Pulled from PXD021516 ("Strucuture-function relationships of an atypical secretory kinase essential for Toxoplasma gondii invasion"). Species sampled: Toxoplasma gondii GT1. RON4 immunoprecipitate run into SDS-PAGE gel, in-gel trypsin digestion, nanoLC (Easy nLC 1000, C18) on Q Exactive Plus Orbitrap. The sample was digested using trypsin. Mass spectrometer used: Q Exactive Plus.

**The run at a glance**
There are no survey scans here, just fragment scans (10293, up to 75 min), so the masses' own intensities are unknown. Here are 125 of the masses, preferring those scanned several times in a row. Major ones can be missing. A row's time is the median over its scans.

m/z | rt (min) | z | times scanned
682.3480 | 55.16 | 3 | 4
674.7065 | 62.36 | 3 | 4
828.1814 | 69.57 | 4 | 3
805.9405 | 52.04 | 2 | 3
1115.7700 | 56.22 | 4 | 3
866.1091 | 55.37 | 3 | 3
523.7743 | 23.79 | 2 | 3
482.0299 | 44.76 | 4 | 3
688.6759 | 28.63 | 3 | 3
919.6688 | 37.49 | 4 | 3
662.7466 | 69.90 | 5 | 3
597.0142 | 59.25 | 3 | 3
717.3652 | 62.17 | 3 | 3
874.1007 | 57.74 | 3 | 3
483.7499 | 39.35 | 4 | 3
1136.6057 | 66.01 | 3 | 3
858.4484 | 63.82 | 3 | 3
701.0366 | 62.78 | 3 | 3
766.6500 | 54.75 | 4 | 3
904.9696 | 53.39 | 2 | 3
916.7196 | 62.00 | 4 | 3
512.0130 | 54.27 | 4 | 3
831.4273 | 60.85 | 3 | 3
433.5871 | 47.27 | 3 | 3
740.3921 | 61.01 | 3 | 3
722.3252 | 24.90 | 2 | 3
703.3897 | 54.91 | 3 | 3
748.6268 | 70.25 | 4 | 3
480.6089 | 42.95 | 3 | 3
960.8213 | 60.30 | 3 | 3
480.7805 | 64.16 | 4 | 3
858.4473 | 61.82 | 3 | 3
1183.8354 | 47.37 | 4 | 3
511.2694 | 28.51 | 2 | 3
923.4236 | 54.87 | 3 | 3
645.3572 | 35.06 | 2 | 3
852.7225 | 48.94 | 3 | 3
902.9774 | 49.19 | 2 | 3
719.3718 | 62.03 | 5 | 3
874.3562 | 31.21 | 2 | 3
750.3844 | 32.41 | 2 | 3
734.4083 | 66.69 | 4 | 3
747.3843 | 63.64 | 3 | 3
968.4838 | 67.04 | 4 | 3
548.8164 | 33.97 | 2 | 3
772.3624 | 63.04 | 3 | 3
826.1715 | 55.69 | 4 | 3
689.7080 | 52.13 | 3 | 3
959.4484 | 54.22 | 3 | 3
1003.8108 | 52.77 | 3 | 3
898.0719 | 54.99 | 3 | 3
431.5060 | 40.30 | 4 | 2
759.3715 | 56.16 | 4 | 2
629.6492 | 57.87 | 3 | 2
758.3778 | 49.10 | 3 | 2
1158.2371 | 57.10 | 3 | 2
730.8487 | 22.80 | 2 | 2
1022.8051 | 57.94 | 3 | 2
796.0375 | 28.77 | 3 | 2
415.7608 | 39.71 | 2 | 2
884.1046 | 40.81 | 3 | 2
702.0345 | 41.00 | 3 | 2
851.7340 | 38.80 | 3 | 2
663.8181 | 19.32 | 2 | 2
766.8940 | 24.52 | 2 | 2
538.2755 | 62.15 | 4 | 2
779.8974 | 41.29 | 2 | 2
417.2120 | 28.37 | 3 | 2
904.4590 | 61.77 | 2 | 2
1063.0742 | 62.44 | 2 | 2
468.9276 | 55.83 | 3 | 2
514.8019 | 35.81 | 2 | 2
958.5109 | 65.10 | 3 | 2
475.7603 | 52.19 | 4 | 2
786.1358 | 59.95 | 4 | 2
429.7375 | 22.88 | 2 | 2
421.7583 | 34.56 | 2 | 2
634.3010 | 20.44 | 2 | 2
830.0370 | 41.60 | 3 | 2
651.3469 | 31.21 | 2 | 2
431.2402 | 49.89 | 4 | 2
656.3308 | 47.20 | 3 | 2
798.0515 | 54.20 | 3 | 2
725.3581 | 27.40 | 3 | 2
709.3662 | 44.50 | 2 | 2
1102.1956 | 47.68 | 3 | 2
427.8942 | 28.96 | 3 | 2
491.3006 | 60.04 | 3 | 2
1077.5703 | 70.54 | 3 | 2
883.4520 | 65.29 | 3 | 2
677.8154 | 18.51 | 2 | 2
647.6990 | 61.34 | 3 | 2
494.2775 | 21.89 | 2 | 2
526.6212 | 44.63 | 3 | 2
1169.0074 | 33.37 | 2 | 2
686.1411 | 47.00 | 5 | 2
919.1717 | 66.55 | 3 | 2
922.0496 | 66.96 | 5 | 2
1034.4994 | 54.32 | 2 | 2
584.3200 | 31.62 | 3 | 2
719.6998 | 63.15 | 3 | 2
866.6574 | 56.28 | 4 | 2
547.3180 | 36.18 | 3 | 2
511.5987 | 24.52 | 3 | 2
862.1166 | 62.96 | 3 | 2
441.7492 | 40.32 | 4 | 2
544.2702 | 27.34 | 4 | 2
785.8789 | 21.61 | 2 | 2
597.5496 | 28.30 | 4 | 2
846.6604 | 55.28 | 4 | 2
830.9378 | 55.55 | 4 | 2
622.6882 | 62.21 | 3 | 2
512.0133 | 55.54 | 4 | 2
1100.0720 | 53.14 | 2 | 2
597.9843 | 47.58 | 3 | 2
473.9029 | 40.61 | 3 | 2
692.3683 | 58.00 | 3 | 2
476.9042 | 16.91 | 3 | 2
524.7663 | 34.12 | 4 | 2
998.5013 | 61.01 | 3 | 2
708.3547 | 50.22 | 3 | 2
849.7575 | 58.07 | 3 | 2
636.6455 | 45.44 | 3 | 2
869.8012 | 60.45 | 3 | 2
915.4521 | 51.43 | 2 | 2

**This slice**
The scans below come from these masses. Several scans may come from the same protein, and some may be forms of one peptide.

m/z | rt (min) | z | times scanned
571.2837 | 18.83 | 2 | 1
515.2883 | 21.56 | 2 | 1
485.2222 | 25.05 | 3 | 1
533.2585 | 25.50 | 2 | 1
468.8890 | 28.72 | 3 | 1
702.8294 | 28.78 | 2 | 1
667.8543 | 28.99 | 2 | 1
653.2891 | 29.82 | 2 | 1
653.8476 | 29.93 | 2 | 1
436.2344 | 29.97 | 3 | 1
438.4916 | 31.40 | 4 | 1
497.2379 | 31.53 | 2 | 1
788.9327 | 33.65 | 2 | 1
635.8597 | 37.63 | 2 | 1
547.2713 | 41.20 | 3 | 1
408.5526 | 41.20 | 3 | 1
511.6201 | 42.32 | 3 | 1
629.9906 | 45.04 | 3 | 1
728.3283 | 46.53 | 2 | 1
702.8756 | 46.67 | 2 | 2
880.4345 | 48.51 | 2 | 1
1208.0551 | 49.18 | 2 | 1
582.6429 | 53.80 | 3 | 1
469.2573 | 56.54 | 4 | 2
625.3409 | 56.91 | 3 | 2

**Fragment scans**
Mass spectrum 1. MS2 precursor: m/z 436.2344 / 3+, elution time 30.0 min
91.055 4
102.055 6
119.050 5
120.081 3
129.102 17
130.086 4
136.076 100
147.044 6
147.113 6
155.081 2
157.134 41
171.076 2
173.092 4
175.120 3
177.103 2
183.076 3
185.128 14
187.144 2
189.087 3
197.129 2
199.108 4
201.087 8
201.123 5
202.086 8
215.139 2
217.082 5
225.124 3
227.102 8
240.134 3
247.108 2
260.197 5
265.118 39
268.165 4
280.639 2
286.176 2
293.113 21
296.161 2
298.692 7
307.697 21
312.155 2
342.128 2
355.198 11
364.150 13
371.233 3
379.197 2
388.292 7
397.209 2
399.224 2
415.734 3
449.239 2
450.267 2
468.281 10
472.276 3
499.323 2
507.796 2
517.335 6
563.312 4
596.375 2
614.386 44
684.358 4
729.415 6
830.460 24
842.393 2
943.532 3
Putative peptide: YEAITDPEKLK [99%]
Source protein: Heat shock protein HSP90 (TGGT1_288380, A0A125YVB6)
Assigned peaks: 136.08 [immonium Y] | 614.39 [y5] | 157.13 [int(AI-CO)] | 265.12 [a2] | 830.46 [y7] | 293.11 [b2] | 307.70 [y5++] | 129.10 [y1-H2O] | 185.13 [int(AI)] | 364.15 [b3] | 355.20 [int(PEK)] | 468.28 [int(PEKL)] | 201.09 [int(EA)] | 227.10 [int(PE)] | 388.29 [y3] | 298.69 [y5-H2O++] | 729.42 [y6] | 147.11 [y1] | 102.06 [immonium E] | 517.34 [y4] | 217.08 [int(TD)] | 260.20 [y2] | 130.09 [y1-NH3] | 173.09 [int(EA-CO)] | 268.17 [int(AIT-H2O)] | 563.31 [y10-H2O++] | 199.11 [int(PE-CO)] | 415.73 [y7++] | 183.08 [int(EA-H2O)] | 472.28 [y8++] | 189.09 [int(TD-CO)] | 286.18 [int(AIT)] | 215.14 [int(IT)] | 596.38 [y5-H2O] | 187.14 [int(IT-CO)] | 507.80 [y9++] | 342.13 [int(DPE)] | 499.32 [y4-H2O] | 197.13 [int(IT-H2O)]

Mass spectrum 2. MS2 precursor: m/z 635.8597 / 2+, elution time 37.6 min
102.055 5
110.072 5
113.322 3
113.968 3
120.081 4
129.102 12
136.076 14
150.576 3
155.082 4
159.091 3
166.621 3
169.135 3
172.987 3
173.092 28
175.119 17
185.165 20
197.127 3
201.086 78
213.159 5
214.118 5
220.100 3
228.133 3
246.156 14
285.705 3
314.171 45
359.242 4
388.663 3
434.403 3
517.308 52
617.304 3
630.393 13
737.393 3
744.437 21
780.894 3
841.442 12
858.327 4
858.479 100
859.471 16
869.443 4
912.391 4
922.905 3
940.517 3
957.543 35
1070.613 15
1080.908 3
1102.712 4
Putative peptide: AELVNNLGTIAR [99%]
Source protein: Heat shock protein HSP90 (TGGT1_288380, A0A125YVB6)
Assigned peaks: 858.48 [y8] | 201.09 [b2] | 517.31 [y5] | 314.17 [b3] | 957.54 [y9] | 173.09 [a2] | 744.44 [y7] | 185.17 [int(LV-CO)] | 175.12 [y1] | 246.16 [y2] | 630.39 [y6] | 841.44 [y8-NH3] | 102.06 [immonium E] | 213.16 [int(LV)] | 214.12 [int(VN)] | 359.24 [y3] | 940.52 [y9-NH3] | 228.13 [int(NL)]

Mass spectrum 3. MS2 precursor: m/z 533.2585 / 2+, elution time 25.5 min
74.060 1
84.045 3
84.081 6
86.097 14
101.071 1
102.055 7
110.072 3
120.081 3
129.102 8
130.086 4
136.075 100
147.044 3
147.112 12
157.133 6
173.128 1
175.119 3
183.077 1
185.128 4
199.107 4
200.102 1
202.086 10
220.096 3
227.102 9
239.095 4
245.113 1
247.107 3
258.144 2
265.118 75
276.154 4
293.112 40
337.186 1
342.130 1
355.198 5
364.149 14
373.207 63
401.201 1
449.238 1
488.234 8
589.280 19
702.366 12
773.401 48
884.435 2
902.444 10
Compared with scan 1, the neutral mass is about 241.18 Da lighter. Recurring here: scan 1's b2, b3 and y1. Shifted by that mass: scan 1's y4 to 276.15 (y2 here), y5 to 373.21 (y3 here), y6 to 488.23 (y4 here), y7 to 589.28 (y5 here).
Putative peptide: YEAITDPEK [99%]
Source protein: Heat shock protein HSP90 (TGGT1_288380, A0A125YVB6)
Assigned peaks: 136.08 [immonium Y] | 265.12 [a2] | 373.21 [y3] | 773.40 [y7] | 293.11 [b2] | 589.28 [y5] | 364.15 [b3] | 86.10 [immonium L/I] | 147.11 [y1] | 702.37 [y6] | 902.44 [y8] | 227.10 [int(PE)] | 129.10 [y1-H2O] | 488.23 [y4] | 102.06 [immonium E] | 84.08 [immonium K-NH3] | 157.13 [int(AI-CO)] | 355.20 [y3-H2O] | 276.15 [y2] | 185.13 [int(AI)] | 130.09 [y1-NH3] | 199.11 [int(PE-CO)] | 84.05 [immonium E-H2O] | 884.44 [y8-H2O] | 258.14 [y2-H2O] | 342.13 [int(DPE)] | 401.20 [int(AITD)] | 74.06 [immonium T]

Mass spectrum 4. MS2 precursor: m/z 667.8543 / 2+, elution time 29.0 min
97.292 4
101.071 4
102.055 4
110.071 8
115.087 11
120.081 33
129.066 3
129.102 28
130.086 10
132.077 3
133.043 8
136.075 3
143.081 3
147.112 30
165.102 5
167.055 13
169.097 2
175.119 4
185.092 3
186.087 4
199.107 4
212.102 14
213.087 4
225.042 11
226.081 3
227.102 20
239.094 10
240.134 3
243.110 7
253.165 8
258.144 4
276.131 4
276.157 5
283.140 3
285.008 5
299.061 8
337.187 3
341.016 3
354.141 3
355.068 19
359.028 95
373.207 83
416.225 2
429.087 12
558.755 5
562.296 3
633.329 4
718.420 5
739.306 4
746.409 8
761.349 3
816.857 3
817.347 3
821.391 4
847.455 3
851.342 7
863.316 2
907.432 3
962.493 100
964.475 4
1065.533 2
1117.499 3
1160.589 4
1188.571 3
Relative to scan 3, the neutral mass is about 269.19 Da heavier. Recurring here: scan 3's y1, y2 and y3. Moved by the same mass: that scan's b2 to 562.30 (b4 here), b3 to 633.33 (b5 here).
Putative peptide: IRYEAITDPEK [99%]
Source protein: Heat shock protein HSP90 (TGGT1_288380, A0A125YVB6)
Assigned peaks: 962.49 [b8] | 373.21 [y3] | 147.11 [y1] | 129.10 [y1-H2O] | 130.09 [y1-NH3] | 746.41 [b6] | 253.17 [b2-NH3] | 718.42 [a6] | 276.16 [y2] | 633.33 [b5] | 258.14 [y2-H2O] | 1160.59 [a10] | 102.06 [immonium E] | 562.30 [b4] | 847.46 [b7] | 1188.57 [b10] | 136.08 [immonium Y] | 416.23 [b3-NH3]

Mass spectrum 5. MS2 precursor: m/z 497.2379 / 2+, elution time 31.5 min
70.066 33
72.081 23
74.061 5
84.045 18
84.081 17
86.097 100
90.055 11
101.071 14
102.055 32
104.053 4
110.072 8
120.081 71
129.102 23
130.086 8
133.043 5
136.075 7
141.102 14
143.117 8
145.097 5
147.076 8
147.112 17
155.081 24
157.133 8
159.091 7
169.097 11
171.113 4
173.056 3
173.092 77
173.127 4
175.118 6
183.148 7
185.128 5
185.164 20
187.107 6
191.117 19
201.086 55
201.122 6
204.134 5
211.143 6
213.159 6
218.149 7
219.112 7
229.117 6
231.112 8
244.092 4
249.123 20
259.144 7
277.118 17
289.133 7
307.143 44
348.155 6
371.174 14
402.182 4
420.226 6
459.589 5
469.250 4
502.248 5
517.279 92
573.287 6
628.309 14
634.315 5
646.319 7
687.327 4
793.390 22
Putative peptide: AEFEPLC[Carbamidomethyl]K [99%]
Source protein: Heat shock protein HSP90 (TGGT1_288380, A0A125YVB6)
Assigned peaks: 86.10 [immonium L/I] | 517.28 [y4] | 173.09 [a2] | 120.08 [immonium F] | 201.09 [b2] | 307.14 [y2] | 70.07 [immonium P] | 102.06 [immonium E] | 129.10 [y1-H2O] | 793.39 [y6] | 249.12 [int(EF-CO)] | 84.05 [immonium E-H2O] | 147.11 [y1] | 277.12 [int(EF)] | 84.08 [immonium K-NH3] | 371.17 [int(PLC[Carbamidomethyl])] | 628.31 [y5-H2O] | 130.09 [y1-NH3] | 289.13 [y2-H2O] | 183.15 [int(PL-CO)] | 646.32 [y5] | 259.14 [y4++] | 211.14 [int(PL)] | 348.16 [b3] | 420.23 [y3] | 133.04 [immonium C(cam)] | 687.33 [b6]

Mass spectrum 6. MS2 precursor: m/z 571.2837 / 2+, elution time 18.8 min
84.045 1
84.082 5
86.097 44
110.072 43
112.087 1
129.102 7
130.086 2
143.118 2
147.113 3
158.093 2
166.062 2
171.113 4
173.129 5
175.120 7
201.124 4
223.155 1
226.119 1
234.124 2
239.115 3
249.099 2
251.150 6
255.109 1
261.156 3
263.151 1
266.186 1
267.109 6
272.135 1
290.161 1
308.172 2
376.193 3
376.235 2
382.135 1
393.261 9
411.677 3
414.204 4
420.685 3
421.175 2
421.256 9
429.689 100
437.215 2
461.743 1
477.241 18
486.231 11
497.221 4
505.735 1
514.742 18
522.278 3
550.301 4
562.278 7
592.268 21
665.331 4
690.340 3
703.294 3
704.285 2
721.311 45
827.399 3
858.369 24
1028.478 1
Putative peptide: LGIHEDTSNR [99%]
Source protein: Heat shock protein HSP90 (TGGT1_288380, A0A125YVB6)
Assigned peaks: 429.69 [y7++] | 721.31 [y6] | 86.10 [immonium L/I] | 110.07 [immonium H] | 858.37 [y7] | 592.27 [y5] | 477.24 [y4] | 514.74 [y9++] | 486.23 [y8++] | 421.26 [b4] | 393.26 [a4] | 562.28 [precursor-H2O++] | 175.12 [y1] | 267.11 [int(HE)] | 251.15 [int(IH)] | 171.11 [b2] | 550.30 [b5] | 665.33 [b6] | 420.69 [y7-H2O++] | 703.29 [y6-H2O] | 376.19 [y3] | 239.12 [int(HE-CO)] | 308.17 [int(GIH)] | 437.22 [int(GIHE)] | 143.12 [a2] | 421.18 [y7-NH3++] | 158.09 [y1-NH3] | 704.29 [y6-NH3] | 249.10 [int(HE-H2O)] | 112.09 [immonium R-NH3] | 505.74 [y9-H2O++] | 272.14 [y2-NH3] | 382.14 [int(HED)] | 266.19 [b3-H2O] | 1028.48 [y9] | 223.16 [int(IH-CO)] | 84.05 [immonium E-H2O]

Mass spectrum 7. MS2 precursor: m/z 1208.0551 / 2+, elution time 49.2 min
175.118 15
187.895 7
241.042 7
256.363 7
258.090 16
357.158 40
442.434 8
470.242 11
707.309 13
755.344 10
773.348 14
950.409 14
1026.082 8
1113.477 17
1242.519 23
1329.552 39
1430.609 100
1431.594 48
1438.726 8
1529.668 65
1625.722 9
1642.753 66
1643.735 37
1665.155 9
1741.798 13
Putative peptide: ITDSPC[Carbamidomethyl]VLVTSEYGWSANMER [99%]
Source protein: Heat shock protein HSP90 (TGGT1_288380, A0A125YVB6)
Assigned peaks: 1430.61 [y12] | 1642.75 [y14] | 1529.67 [y13] | 357.16 [int(PC[Carbamidomethyl]V)] | 1329.55 [y11] | 1242.52 [y10] | 1113.48 [y9] | 258.09 [int(PC[Carbamidomethyl])] | 175.12 [y1] | 773.35 [b7] | 950.41 [y8] | 707.31 [y6] | 470.24 [int(PC[Carbamidomethyl]VL)] | 755.34 [b7-H2O] | 1625.72 [y14-NH3]

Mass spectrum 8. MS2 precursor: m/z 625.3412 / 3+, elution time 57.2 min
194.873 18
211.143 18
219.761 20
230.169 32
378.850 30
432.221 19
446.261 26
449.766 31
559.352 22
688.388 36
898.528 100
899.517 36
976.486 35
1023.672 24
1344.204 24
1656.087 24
Putative peptide: KHSEFISFPIELAVEK [90%]
Source protein: Heat shock protein HSP90 (TGGT1_288380, A0A125YVB6)
Assigned peaks: 898.53 [y8] | 688.39 [y6] | 976.49 [b8] | 449.77 [y8++] | 446.26 [y4] | 559.35 [y5] | 211.14 [int(PI)]

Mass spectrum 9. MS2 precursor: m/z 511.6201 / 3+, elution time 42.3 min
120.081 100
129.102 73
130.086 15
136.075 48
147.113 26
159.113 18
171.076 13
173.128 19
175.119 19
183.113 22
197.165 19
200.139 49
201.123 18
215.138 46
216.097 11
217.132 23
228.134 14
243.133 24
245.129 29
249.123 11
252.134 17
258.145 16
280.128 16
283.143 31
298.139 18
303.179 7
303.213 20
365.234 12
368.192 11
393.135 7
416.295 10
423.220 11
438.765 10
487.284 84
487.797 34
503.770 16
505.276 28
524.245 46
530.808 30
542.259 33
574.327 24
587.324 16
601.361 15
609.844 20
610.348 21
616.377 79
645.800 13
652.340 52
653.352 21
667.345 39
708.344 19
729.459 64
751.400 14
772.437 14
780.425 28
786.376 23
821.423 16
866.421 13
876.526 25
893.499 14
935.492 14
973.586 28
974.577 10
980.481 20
Putative peptide: QSVASSPFLEALRK [99%]
Source protein: Heat shock protein HSP90 (TGGT1_288380, A0A125YVB6)
Assigned peaks: 120.08 [immonium F] | 616.38 [y5] | 129.10 [y1-H2O] | 729.46 [y6] | 200.14 [y3-NH3++] | 542.26 [b6-H2O] | 530.81 [y9++] | 973.59 [y8] | 147.11 [y1] | 876.53 [y7] | 574.33 [y10++] | 786.38 [b8-H2O] | 610.35 [y11++ iso1] | 303.21 [y2] | 609.84 [y11++] | 298.14 [b3-NH3] | 258.15 [int(SVA)] | 130.09 [y1-NH3] | 365.23 [y6++] | 368.19 [b4-H2O] | 216.10 [b2] | 416.30 [y3] | 438.77 [y7++]

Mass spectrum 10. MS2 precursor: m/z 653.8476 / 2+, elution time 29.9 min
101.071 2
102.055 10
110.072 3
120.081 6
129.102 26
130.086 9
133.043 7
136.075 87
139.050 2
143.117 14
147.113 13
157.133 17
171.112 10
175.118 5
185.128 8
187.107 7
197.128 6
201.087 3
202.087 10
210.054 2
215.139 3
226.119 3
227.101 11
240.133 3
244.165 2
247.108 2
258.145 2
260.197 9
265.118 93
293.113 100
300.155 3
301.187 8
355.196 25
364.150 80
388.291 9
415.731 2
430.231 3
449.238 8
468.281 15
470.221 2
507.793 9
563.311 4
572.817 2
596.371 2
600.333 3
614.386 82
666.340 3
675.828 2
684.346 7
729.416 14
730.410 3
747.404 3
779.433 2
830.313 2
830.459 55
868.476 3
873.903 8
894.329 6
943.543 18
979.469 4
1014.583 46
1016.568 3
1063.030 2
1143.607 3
The same neutral mass as scan 1, in a different charge state and at about the same time. Shared peaks include that scan's y1, y2, y3, y5, y6, y7, y7++ and y9++.
Putative peptide: YEAITDPEKLK [99%]
Source protein: Heat shock protein HSP90 (TGGT1_288380, A0A125YVB6)
Assigned peaks: 293.11 [b2] | 265.12 [a2] | 136.08 [immonium Y] | 614.39 [y5] | 364.15 [b3] | 830.46 [y7] | 1014.58 [y9] | 129.10 [y1-H2O] | 355.20 [int(PEK)] | 943.54 [y8] | 157.13 [int(AI-CO)] | 468.28 [int(PEKL)] | 729.42 [y6] | 147.11 [y1] | 227.10 [int(PE)] | 102.06 [immonium E] | 388.29 [y3] | 507.79 [y9++] | 130.09 [y1-NH3] | 260.20 [y2] | 185.13 [int(AI)] | 197.13 [int(IT-H2O)] | 563.31 [y10-H2O++] | 240.13 [int(EK-H2O)] | 201.09 [int(EA)] | 215.14 [int(IT)] | 258.15 [int(EK)] | 470.22 [int(DPEK)] | 415.73 [y7++] | 596.37 [y5-H2O]

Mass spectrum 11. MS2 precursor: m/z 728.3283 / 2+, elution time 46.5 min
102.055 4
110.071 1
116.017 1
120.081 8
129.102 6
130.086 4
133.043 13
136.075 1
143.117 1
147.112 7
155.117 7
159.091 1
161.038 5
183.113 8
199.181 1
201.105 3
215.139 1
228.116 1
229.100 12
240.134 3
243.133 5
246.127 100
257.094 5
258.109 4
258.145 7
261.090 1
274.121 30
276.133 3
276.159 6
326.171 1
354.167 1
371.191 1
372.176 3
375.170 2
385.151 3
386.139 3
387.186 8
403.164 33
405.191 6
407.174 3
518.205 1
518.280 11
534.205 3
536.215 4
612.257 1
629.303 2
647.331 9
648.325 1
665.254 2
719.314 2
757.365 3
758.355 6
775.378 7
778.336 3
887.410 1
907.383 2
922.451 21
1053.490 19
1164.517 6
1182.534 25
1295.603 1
Putative peptide: C[Carbamidomethyl]LEMFQELEEK [99%]
Source protein: Heat shock protein HSP90 (TGGT1_288380, A0A125YVB6)
Assigned peaks: 246.13 [a2] | 403.16 [b3] | 274.12 [b2] | 1182.53 [y9] | 922.45 [y7] | 1053.49 [y8] | 133.04 [a1] | 518.28 [y4] | 647.33 [y5] | 387.19 [y3-H2O] | 120.08 [immonium F] | 775.38 [y6] | 258.15 [y2-H2O] | 147.11 [y1] | 129.10 [y1-H2O] | 1164.52 [y9-H2O] | 276.16 [y2] | 405.19 [y3] | 758.36 [y6-NH3] | 243.13 [int(LE)] | 258.11 [int(QE)] | 130.09 [y1-NH3] | 102.06 [immonium E] | 536.22 [int(EMFQ)] | 534.21 [b4] | 407.17 [int(MFQ)] | 276.13 [int(FQ)] | 757.37 [y6-H2O] | 372.18 [int(ELE)] | 385.15 [b3-H2O] | 719.31 [precursor-H2O++] | 375.17 [a3] | 261.09 [int(EM)] | 354.17 [int(ELE-H2O)] | 1295.60 [y10] | 371.19 [int(QEL)] | 215.14 [int(LE-CO)]

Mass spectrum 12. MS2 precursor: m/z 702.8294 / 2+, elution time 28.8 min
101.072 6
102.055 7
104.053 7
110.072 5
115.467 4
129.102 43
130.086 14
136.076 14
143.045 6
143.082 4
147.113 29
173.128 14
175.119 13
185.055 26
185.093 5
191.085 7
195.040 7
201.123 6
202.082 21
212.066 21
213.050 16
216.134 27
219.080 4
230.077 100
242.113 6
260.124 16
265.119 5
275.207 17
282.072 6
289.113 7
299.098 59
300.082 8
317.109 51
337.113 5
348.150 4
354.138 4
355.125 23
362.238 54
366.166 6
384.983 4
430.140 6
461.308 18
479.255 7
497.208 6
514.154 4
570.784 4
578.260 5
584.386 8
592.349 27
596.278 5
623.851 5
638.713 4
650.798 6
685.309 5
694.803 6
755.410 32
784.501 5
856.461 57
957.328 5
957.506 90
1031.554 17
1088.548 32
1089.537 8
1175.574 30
Putative peptide: DNSMTTYMVSKK [99%]
Source protein: Heat shock protein HSP90 (TGGT1_288380, A0A125YVB6)
Assigned peaks: 230.08 [b2] | 957.51 [y8] | 299.10 [b3-H2O] | 856.46 [y7] | 362.24 [y3] | 317.11 [b3] | 129.10 [y1-H2O] | 1088.55 [y9] | 755.41 [y6] | 1175.57 [y10] | 147.11 [y1] | 216.13 [int(SK)] | 592.35 [y5] | 202.08 [a2] | 212.07 [b2-H2O] | 461.31 [y4] | 275.21 [y2] | 213.05 [b2-NH3] | 136.08 [immonium Y] | 130.09 [y1-NH3] | 300.08 [b3-NH3] | 289.11 [a3] | 191.09 [int(SM-CO)] | 479.26 [y8++] | 104.05 [immonium M] | 430.14 [b4-H2O] | 497.21 [int(MTTY)] | 366.17 [int(TTY)] | 265.12 [int(TY)] | 219.08 [int(SM)]

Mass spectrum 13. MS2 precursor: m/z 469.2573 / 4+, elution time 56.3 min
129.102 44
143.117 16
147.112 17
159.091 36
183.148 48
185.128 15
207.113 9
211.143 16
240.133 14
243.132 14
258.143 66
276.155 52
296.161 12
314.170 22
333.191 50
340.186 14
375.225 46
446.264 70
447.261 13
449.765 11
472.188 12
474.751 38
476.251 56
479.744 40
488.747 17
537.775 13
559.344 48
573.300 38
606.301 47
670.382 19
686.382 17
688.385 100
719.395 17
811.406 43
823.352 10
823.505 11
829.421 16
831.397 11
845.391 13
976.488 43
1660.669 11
The same neutral mass as scan 8, at another charge. Recurring here: scan 8's b8, y4, y5, y6 and y8++.
Putative peptide: KHSEFISFPIELAVEK [99%]
Source protein: Heat shock protein HSP90 (TGGT1_288380, A0A125YVB6)
Assigned peaks: 688.39 [y6] | 446.26 [y4] | 258.14 [y2-H2O] | 276.16 [y2] | 183.15 [int(PI-CO)] | 559.34 [y5] | 375.23 [y3] | 129.10 [y1-H2O] | 811.41 [b7-H2O] | 976.49 [b8] | 479.74 [b8-H2O++] | 314.17 [int(ELA)] | 670.38 [y6-H2O] | 488.75 [b8++] | 147.11 [y1] | 829.42 [b7] | 211.14 [int(PI)] | 185.13 [int(LA)] | 340.19 [int(PIE)] | 243.13 [int(IE)] | 296.16 [int(ELA-H2O)] | 449.77 [y8++]
Probable co-eluting peptide: KAFEPLLSWWK, 3+, precursor 468.93. Ions: 333.19 [y2] | 476.25 [b4] | 573.30 [b5] | 606.30 [y4] | 686.38 [b6]

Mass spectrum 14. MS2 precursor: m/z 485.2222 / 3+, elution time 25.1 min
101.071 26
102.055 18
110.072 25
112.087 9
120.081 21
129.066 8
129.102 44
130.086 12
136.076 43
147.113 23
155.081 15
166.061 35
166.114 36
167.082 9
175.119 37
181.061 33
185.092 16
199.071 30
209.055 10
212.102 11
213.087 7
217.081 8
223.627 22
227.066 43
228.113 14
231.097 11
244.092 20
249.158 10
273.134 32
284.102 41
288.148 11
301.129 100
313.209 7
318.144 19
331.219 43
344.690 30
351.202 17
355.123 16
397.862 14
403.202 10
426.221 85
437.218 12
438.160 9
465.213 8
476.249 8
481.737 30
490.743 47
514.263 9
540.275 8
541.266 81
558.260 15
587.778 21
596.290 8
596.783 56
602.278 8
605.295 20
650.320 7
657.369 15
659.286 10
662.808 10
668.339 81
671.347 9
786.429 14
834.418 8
Putative peptide: EDQTEYLEDRR [99%]
Source protein: Heat shock protein HSP90 (TGGT1_288380, A0A125YVB6)
Assigned peaks: 426.22 [y6++] | 541.27 [y8++] | 596.78 [y9-NH3++] | 490.74 [y7++] | 331.22 [y2] | 136.08 [immonium Y] | 227.07 [b2-H2O] | 175.12 [y1] | 166.11 [y2++] | 344.69 [y5++] | 481.74 [y7-H2O++] | 101.07 [immonium Q] | 223.63 [y3++] | 605.30 [y9++] | 244.09 [int(DQ)] | 102.06 [a1] | 355.12 [b3-H2O] | 558.26 [y4-NH3] | 231.10 [int(TE)] | 288.15 [y4++] | 662.81 [y10++] | 112.09 [immonium R-NH3] | 514.26 [int(LEDR)] | 671.35 [y5-NH3] | 596.29 [y9-H2O++] | 217.08 [a2] | 213.09 [int(TE-H2O)] | 313.21 [y2-H2O]

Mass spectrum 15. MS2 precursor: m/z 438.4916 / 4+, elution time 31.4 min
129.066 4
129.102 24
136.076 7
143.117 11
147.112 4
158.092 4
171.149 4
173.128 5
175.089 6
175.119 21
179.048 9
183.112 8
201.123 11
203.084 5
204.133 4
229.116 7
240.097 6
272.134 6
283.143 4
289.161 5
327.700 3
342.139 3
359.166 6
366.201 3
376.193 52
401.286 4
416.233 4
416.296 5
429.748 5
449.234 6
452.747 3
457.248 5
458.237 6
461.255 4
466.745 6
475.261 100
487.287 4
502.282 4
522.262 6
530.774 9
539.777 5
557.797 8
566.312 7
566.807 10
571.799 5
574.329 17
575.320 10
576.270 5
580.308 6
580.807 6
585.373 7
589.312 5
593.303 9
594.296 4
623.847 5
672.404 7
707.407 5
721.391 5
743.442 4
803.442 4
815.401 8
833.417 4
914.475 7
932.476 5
Putative peptide: EVLHDKVEQVVVSNR [99%]
Source protein: Heat shock protein HSP90 (TGGT1_288380, A0A125YVB6)
Assigned peaks: 475.26 [y4] | 376.19 [y3] | 175.12 [y1] | 574.33 [y5] | 201.12 [a2] | 530.77 [b9-H2O++] | 229.12 [b2] | 580.31 [b10-H2O++] | 580.81 [b10-H2O++ iso1] | 272.13 [y2-NH3] | 359.17 [y3-NH3] | 466.75 [b8-H2O++] | 458.24 [y4-NH3] | 539.78 [b9++] | 576.27 [b5-H2O] | 932.48 [b8-H2O] | 289.16 [y2] | 457.25 [y4-H2O] | 589.31 [b10++] | 803.44 [b7-H2O] | 158.09 [y1-NH3]

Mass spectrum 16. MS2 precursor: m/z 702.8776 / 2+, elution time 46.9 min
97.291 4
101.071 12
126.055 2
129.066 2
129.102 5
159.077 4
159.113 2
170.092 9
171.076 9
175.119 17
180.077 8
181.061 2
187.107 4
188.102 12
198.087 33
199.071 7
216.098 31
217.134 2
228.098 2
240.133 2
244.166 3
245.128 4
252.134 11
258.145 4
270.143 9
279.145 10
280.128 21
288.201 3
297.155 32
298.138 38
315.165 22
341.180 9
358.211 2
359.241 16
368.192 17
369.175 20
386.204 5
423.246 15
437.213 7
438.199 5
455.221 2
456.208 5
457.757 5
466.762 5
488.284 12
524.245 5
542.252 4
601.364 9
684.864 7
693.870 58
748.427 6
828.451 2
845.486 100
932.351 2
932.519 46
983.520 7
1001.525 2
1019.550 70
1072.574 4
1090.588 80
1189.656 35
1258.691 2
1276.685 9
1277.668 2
Relative to scan 9, this peptide measures about 128.10 Da lighter. Shared peaks include scan 9's b2. Moved by the same mass: that scan's y2 to 175.12 (y1 here), y3 to 288.20 (y2 here), y5 to 488.28 (y4 here), y6 to 601.36 (y5 here), y7 to 748.43 (y6 here).
Putative peptide: QSVASSPFLEALR [99%]
Source protein: Heat shock protein HSP90 (TGGT1_288380, A0A125YVB6)
Assigned peaks: 845.49 [y7] | 1090.59 [y10] | 1019.55 [y9] | 693.87 [precursor-H2O++] | 932.52 [y8] | 298.14 [b3-NH3] | 1189.66 [y11] | 198.09 [b2-H2O] | 297.16 [b3-H2O] | 216.10 [b2] | 315.17 [b3] | 369.18 [b4-NH3] | 368.19 [b4-H2O] | 175.12 [y1] | 359.24 [y3] | 423.25 [y7++] | 488.28 [y4] | 188.10 [a2] | 101.07 [a1] | 1276.69 [y12] | 601.36 [y5] | 199.07 [b2-NH3] | 748.43 [y6] | 386.20 [b4] | 457.76 [y8-H2O++] | 456.21 [b5-NH3] | 466.76 [y8++] | 258.15 [int(SVA)] | 542.25 [b6-H2O] | 1072.57 [y10-H2O] | 187.11 [int(SV)] | 245.13 [int(PF)] | 159.08 [int(AS)] | 288.20 [y2] | 159.11 [int(SV-CO)] | 240.13 [int(SVA-H2O)] | 217.13 [int(PF-CO)] | 358.21 [int(PFL)] | 455.22 [b5-H2O]

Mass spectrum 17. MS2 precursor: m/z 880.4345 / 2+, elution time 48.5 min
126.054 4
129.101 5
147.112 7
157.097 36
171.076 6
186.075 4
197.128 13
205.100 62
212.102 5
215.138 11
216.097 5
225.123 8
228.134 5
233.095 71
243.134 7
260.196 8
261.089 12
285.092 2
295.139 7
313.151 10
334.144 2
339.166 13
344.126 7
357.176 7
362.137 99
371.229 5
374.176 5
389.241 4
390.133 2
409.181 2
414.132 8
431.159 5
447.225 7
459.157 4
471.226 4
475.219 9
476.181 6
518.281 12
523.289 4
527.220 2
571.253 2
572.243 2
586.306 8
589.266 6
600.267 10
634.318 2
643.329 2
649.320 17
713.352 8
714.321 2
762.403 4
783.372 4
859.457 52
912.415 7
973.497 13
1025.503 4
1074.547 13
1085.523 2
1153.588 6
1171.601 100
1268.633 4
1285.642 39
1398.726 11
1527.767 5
Putative peptide: TMEINPTNPIMEELK [99%]
Source protein: Heat shock protein HSP90 (TGGT1_288380, A0A125YVB6)
Assigned peaks: 1171.60 [y10] | 362.14 [b3] | 233.10 [b2] | 205.10 [a2] | 859.46 [y7] | 1285.64 [y11] | 649.32 [y5] | 973.50 [y8] | 339.17 [int(EIN-H2O)] | 1074.55 [y9] | 518.28 [y4] | 261.09 [int(ME)] | 1398.73 [y12] | 215.14 [int(EI-CO)] | 313.15 [int(NPT)] | 600.27 [int(PIMEE)] | 475.22 [b4] | 260.20 [y2] | 586.31 [y10++] | 713.35 [int(PIMEEL)] | 225.12 [int(EI-H2O)] | 147.11 [y1] | 357.18 [int(EIN)] | 344.13 [b3-H2O] | 447.23 [a4] | 295.14 [int(NPT-H2O)] | 243.13 [int(EI)] | 589.27 [b5] | 1153.59 [y10-H2O] | 216.10 [int(TN)] | 212.10 [int(NP)] | 228.13 [int(IN)] | 374.18 [int(MEI)] | 129.10 [y1-H2O] | 1527.77 [y13] | 371.23 [y3-H2O] | 523.29 [int(PTNPI)] | 389.24 [y3] | 471.23 [int(PIME)] | 762.40 [y6] | 390.13 [int(MEE)] | 571.25 [b5-H2O] | 334.14 [a3] | 634.32 [y11-H2O++] | 572.24 [b5-NH3] | 643.33 [y11++]

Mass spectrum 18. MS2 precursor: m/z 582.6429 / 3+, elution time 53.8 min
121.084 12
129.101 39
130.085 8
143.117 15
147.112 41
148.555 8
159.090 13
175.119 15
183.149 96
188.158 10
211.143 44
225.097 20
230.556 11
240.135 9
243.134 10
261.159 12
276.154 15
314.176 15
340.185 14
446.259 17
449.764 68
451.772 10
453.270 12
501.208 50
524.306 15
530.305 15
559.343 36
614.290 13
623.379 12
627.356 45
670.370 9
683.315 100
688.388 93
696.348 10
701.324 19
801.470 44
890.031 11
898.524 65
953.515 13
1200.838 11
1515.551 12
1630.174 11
Relative to scan 13, the neutral mass is about 128.09 Da lighter. Recurring here: scan 13's y1, y2, y4, y5, y6 and y8++. Moved by the same mass: that scan's b7 to 701.32 (b6 here).
Putative peptide: HSEFISFPIELAVEK [99%]
Source protein: Heat shock protein HSP90 (TGGT1_288380, A0A125YVB6)
Assigned peaks: 683.32 [b6-H2O] | 183.15 [int(PI-CO)] | 688.39 [y6] | 449.76 [y8++] | 898.52 [y8] | 501.21 [b4] | 801.47 [y7] | 211.14 [int(PI)] | 147.11 [y1] | 129.10 [y1-H2O] | 559.34 [y5] | 225.10 [b2] | 701.32 [b6] | 446.26 [y4] | 276.15 [y2] | 524.31 [int(PIELA)] | 340.19 [int(PIE)] | 614.29 [b5] | 453.27 [int(PIEL)] | 261.16 [int(FI)] | 243.13 [int(IE)] | 670.37 [y6-H2O] | 130.09 [y1-NH3]

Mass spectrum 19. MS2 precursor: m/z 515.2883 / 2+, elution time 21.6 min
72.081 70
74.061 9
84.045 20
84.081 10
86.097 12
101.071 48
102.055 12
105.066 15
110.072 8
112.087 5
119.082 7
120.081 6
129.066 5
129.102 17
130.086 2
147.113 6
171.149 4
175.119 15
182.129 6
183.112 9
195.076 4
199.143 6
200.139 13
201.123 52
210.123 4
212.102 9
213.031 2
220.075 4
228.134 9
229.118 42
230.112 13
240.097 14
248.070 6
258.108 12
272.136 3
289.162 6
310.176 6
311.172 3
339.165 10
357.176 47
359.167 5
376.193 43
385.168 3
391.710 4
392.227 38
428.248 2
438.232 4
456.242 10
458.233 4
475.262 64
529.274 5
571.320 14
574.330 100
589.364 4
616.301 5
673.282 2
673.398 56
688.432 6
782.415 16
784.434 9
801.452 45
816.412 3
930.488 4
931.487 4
Relative to scan 15, this peptide measures about 721.38 Da lighter. Shared peaks include scan 15's y1, y2, y3, y4 and y5.
Putative peptide: VEQVVVSNR [99%]
Source protein: Heat shock protein HSP90 (TGGT1_288380, A0A125YVB6)
Assigned peaks: 574.33 [y5] | 72.08 [immonium V] | 475.26 [y4] | 673.40 [y6] | 201.12 [a2] | 101.07 [immonium Q] | 357.18 [b3] | 801.45 [y7] | 376.19 [y3] | 229.12 [b2] | 392.23 [y7-H2O++] | 84.05 [immonium E-H2O] | 175.12 [y1] | 240.10 [int(EQ-H2O)] | 200.14 [int(QV-CO)] | 230.11 [int(EQ-CO)] | 102.06 [immonium E] | 258.11 [int(EQ)] | 339.17 [b3-H2O] | 456.24 [b4] | 228.13 [int(QV)] | 784.43 [y7-NH3] | 199.14 [int(VV)] | 289.16 [y2] | 359.17 [y3-NH3] | 112.09 [immonium R-NH3] | 438.23 [b4-H2O] | 458.23 [y4-NH3] | 171.15 [int(VV-CO)] | 272.14 [y2-NH3] | 428.25 [a4]

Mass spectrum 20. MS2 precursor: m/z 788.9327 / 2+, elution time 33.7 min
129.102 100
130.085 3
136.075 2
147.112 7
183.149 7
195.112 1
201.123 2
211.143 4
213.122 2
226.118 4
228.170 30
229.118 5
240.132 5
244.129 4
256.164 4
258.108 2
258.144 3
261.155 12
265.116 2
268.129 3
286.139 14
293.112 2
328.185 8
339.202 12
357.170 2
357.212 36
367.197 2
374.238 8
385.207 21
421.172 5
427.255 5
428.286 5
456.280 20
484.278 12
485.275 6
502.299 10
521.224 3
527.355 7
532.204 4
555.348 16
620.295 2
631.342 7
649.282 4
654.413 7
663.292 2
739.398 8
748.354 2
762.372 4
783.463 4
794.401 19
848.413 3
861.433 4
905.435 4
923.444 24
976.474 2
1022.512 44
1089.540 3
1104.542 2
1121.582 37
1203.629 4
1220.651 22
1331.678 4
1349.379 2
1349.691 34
Putative peptide: VKEVVVEYEQLNK [99%]
Source protein: Heat shock protein HSP90 (TGGT1_288380, A0A125YVB6)
Assigned peaks: 129.10 [y1-H2O] | 1022.51 [y8] | 1121.58 [y9] | 357.21 [b3] | 1349.69 [y11] | 228.17 [b2] | 923.44 [y7] | 1220.65 [y10] | 456.28 [b4] | 794.40 [y6] | 555.35 [b5] | 261.16 [y2] | 339.20 [b3-H2O] | 502.30 [y4] | 374.24 [y3] | 328.19 [int(EVV)] | 739.40 [y12++] | 147.11 [y1] | 654.41 [b6] | 527.36 [a5] | 631.34 [y5] | 485.28 [y4-NH3] | 240.13 [int(KE-H2O)] | 421.17 [int(YEQ)] | 428.29 [a4] | 427.26 [int(EVVV)] | 229.12 [int(EV)] | 905.44 [y7-H2O] | 1331.68 [y11-H2O] | 783.46 [b7] | 1203.63 [b10] | 244.13 [y2-NH3] | 211.14 [b2-NH3] | 130.09 [y1-NH3] | 521.22 [int(VEYE)] | 258.14 [int(KE)] | 201.12 [int(EV-CO)] | 293.11 [int(EY)] | 136.08 [immonium Y] | 258.11 [int(EQ)] | 265.12 [int(EY-CO)]

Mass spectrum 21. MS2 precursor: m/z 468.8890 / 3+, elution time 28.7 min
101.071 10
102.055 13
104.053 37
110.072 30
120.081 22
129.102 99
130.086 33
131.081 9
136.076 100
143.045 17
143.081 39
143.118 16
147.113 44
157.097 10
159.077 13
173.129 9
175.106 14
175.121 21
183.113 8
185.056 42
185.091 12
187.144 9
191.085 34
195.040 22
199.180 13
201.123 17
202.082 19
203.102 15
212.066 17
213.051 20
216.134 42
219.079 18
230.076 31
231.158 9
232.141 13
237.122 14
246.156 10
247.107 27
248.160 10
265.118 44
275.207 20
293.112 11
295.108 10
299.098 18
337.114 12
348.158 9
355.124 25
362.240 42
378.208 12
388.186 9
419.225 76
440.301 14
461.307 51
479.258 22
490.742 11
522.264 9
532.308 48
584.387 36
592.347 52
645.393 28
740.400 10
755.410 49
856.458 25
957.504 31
Same neutral mass as scan 12, in a different charge state and at about the same time. The peaks in common include that scan's y2, y3, y4, y5, y6, y7, y8 and y8++.
Putative peptide: DNSMTTYMVSKK [99%]
Source protein: Heat shock protein HSP90 (TGGT1_288380, A0A125YVB6)
Assigned peaks: 136.08 [immonium Y] | 129.10 [y1-H2O] | 592.35 [y5] | 461.31 [y4] | 755.41 [y6] | 147.11 [y1] | 362.24 [y3] | 104.05 [immonium M] | 130.09 [y1-NH3] | 230.08 [b2] | 957.50 [y8] | 856.46 [y7] | 479.26 [y8++] | 213.05 [b2-NH3] | 275.21 [y2] | 202.08 [a2] | 299.10 [b3-H2O] | 212.07 [b2-H2O] | 378.21 [y6++] | 231.16 [y4++]

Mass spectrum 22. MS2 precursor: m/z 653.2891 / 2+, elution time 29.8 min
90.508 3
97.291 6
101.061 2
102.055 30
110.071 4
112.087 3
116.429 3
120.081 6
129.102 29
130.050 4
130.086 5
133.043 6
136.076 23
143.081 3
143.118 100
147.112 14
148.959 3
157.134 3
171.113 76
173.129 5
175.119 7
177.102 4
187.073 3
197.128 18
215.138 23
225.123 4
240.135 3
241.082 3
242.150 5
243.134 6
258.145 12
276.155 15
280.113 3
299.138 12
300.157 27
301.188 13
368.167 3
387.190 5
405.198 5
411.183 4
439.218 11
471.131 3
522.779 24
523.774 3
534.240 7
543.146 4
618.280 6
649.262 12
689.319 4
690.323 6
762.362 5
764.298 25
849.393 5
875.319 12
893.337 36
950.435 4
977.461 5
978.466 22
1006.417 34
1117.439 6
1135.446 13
Putative peptide: GLELEDDEEEK [99%]
Source protein: Heat shock protein HSP90 (TGGT1_288380, A0A125YVB6)
Assigned peaks: 143.12 [a2] | 171.11 [b2] | 893.34 [y7] | 1006.42 [y8] | 102.06 [immonium E] | 129.10 [y1-H2O] | 300.16 [b3] | 764.30 [y6] | 215.14 [int(LE-CO)] | 276.16 [y2] | 147.11 [y1] | 1135.45 [y9] | 649.26 [y5] | 258.15 [y2-H2O] | 875.32 [y7-H2O] | 534.24 [y4] | 243.13 [int(LE)] | 1117.44 [y9-H2O] | 405.20 [y3] | 387.19 [y3-H2O] | 130.09 [y1-NH3] | 225.12 [int(LE-H2O)]

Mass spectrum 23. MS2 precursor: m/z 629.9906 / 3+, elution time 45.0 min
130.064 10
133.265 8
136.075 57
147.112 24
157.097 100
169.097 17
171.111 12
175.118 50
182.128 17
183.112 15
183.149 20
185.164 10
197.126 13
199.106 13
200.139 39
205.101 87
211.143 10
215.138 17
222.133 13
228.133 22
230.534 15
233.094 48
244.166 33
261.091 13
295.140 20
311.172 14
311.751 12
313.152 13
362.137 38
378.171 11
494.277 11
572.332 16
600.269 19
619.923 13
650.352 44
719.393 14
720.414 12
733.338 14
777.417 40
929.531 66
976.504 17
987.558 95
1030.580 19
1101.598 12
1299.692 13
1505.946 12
Relative to scan 17, the neutral mass is about 128.10 Da heavier. The peaks in common include scan 17's b2, b3 and y1. Moved by the same mass, divided by the ion's charge: that scan's y5 to 777.42 (y6 here), y7 to 987.56 (y8 here), y8 to 1101.60 (y9 here), y10 to 1299.69 (y11 here), y10++ to 650.35 (y11++ here).
Putative peptide: TMEINPTNPIMEELKK [90%]
Source protein: Heat shock protein HSP90 (TGGT1_288380, A0A125YVB6)
Assigned peaks: 987.56 [y8] | 205.10 [a2] | 233.09 [b2] | 650.35 [y11++] | 777.42 [y6] | 362.14 [b3] | 147.11 [y1] | 295.14 [int(NPT-H2O)] | 600.27 [int(PIMEE)] | 1299.69 [y11] | 313.15 [int(NPT)] | 1101.60 [y9] | 494.28 [y8++]

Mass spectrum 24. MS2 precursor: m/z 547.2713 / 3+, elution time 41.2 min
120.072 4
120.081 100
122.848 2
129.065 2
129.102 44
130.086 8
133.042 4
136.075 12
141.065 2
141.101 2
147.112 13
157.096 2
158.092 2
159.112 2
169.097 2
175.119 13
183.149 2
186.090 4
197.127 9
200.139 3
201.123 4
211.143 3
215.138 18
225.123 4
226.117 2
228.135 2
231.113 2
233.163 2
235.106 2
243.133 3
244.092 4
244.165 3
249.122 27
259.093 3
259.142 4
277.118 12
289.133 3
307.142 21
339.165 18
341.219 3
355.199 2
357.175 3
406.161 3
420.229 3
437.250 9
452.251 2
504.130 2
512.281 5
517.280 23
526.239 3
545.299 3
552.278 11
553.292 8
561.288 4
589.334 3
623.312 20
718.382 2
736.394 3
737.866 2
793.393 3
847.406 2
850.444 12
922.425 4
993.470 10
Compared with scan 5, this peptide measures about 646.33 Da heavier. The peaks in common include that scan's y1, y2, y3, y4, y4++ and y6. Moved by the same mass: scan 5's b2 to 847.41 (b7 here).
Putative peptide: FEELKAEFEPLC[Carbamidomethyl]K [99%]
Source protein: Heat shock protein HSP90 (TGGT1_288380, A0A125YVB6)
Assigned peaks: 120.08 [immonium F] | 129.10 [y1-H2O] | 249.12 [a2] | 517.28 [y4] | 307.14 [y2] | 215.14 [int(EL-CO)] | 147.11 [y1] | 277.12 [b2] | 552.28 [y9-H2O++] | 993.47 [y8] | 130.09 [y1-NH3] | 561.29 [y9++] | 225.12 [int(EL-H2O)] | 922.43 [y7] | 259.14 [y4++] | 133.04 [immonium C(cam)] | 200.14 [int(KA)] | 243.13 [int(EL)] | 259.09 [int(EE)] | 793.39 [y6] | 420.23 [y3] | 211.14 [int(PL)] | 289.13 [y2-H2O] | 406.16 [b3] | 718.38 [b6] | 737.87 [y12-H2O++] | 847.41 [b7] | 183.15 [int(PL-CO)]

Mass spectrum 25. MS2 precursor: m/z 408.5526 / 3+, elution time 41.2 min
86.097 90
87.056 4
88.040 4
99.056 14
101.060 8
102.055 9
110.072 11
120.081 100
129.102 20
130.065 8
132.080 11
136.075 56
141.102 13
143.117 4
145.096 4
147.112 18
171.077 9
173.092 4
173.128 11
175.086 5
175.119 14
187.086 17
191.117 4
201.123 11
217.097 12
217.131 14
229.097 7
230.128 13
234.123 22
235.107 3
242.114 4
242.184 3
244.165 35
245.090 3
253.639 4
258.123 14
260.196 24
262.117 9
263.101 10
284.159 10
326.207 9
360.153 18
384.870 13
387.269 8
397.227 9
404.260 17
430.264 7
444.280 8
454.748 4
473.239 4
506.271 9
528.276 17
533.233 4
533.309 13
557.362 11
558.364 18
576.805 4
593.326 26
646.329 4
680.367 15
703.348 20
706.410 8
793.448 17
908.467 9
Putative peptide: APFDLFETRK [99%]
Source protein: Heat shock protein HSP90 (TGGT1_288380, A0A125YVB6)
Assigned peaks: 120.08 [immonium F] | 86.10 [immonium L/I] | 129.10 [y1-H2O] | 360.15 [int(PFD)] | 147.11 [y1] | 793.45 [y6] | 528.28 [y8++] | 404.26 [y3] | 680.37 [y5] | 533.31 [y4] | 384.87 [y9+++] | 141.10 [a2] | 908.47 [y7] | 102.06 [immonium E] | 397.23 [y6++] | 88.04 [immonium D] | 576.81 [y9++] | 473.24 [int(PFDL)] | 454.75 [y7++]

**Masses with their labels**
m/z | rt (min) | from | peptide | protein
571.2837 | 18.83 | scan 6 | LGIHEDTSNR | Heat shock protein HSP90 (A0A125YVB6)
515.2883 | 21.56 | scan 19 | VEQVVVSNR | Heat shock protein HSP90 (A0A125YVB6)
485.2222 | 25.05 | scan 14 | EDQTEYLEDRR | Heat shock protein HSP90 (A0A125YVB6)
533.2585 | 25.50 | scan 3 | YEAITDPEK | Heat shock protein HSP90 (A0A125YVB6)
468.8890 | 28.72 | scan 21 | DNSMTTYMVSKK | Heat shock protein HSP90 (A0A125YVB6)
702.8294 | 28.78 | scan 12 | DNSMTTYMVSKK | Heat shock protein HSP90 (A0A125YVB6)
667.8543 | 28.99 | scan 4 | IRYEAITDPEK | Heat shock protein HSP90 (A0A125YVB6)
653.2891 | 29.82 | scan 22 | GLELEDDEEEK | Heat shock protein HSP90 (A0A125YVB6)
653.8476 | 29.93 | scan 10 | YEAITDPEKLK | Heat shock protein HSP90 (A0A125YVB6)
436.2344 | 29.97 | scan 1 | YEAITDPEKLK | Heat shock protein HSP90 (A0A125YVB6)
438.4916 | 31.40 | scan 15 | EVLHDKVEQVVVSNR | Heat shock protein HSP90 (A0A125YVB6)
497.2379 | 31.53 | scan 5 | AEFEPLC[Carbamidomethyl]K | Heat shock protein HSP90 (A0A125YVB6)
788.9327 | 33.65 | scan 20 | VKEVVVEYEQLNK | Heat shock protein HSP90 (A0A125YVB6)
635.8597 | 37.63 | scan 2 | AELVNNLGTIAR | Heat shock protein HSP90 (A0A125YVB6)
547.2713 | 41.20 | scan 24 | FEELKAEFEPLC[Carbamidomethyl]K | Heat shock protein HSP90 (A0A125YVB6)
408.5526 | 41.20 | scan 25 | APFDLFETRK | Heat shock protein HSP90 (A0A125YVB6)
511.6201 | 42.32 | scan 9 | QSVASSPFLEALRK | Heat shock protein HSP90 (A0A125YVB6)
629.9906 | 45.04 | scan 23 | TMEINPTNPIMEELKK | Heat shock protein HSP90 (A0A125YVB6)
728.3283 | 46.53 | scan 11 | C[Carbamidomethyl]LEMFQELEEK | Heat shock protein HSP90 (A0A125YVB6)
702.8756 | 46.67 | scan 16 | QSVASSPFLEALR | Heat shock protein HSP90 (A0A125YVB6)
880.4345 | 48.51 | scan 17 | TMEINPTNPIMEELK | Heat shock protein HSP90 (A0A125YVB6)
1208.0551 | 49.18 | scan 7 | ITDSPC[Carbamidomethyl]VLVTSEYGWSANMER | Heat shock protein HSP90 (A0A125YVB6)
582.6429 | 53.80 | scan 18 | HSEFISFPIELAVEK | Heat shock protein HSP90 (A0A125YVB6)
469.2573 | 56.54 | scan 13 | KHSEFISFPIELAVEK | Heat shock protein HSP90 (A0A125YVB6)
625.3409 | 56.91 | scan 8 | KHSEFISFPIELAVEK | Heat shock protein HSP90 (A0A125YVB6)

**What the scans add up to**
- Scans 1, 2, 3, 4, 5, 6, 7, 8, 9, 10, 11, 12, 13, 14, 15, 16, 17, 18, 19, 20, 21, 22, 23, 24 and 25: 22 peptides of Heat shock protein HSP90 (TGGT1_288380, A0A125YVB6). These scans cover residues 46-58, 88-99, 181-191, 198-213, 257-269, 324-333, 397-407, 424-433, 477-490, 525-535, 538-550, 554-589 and 598-625 of its 708 residues.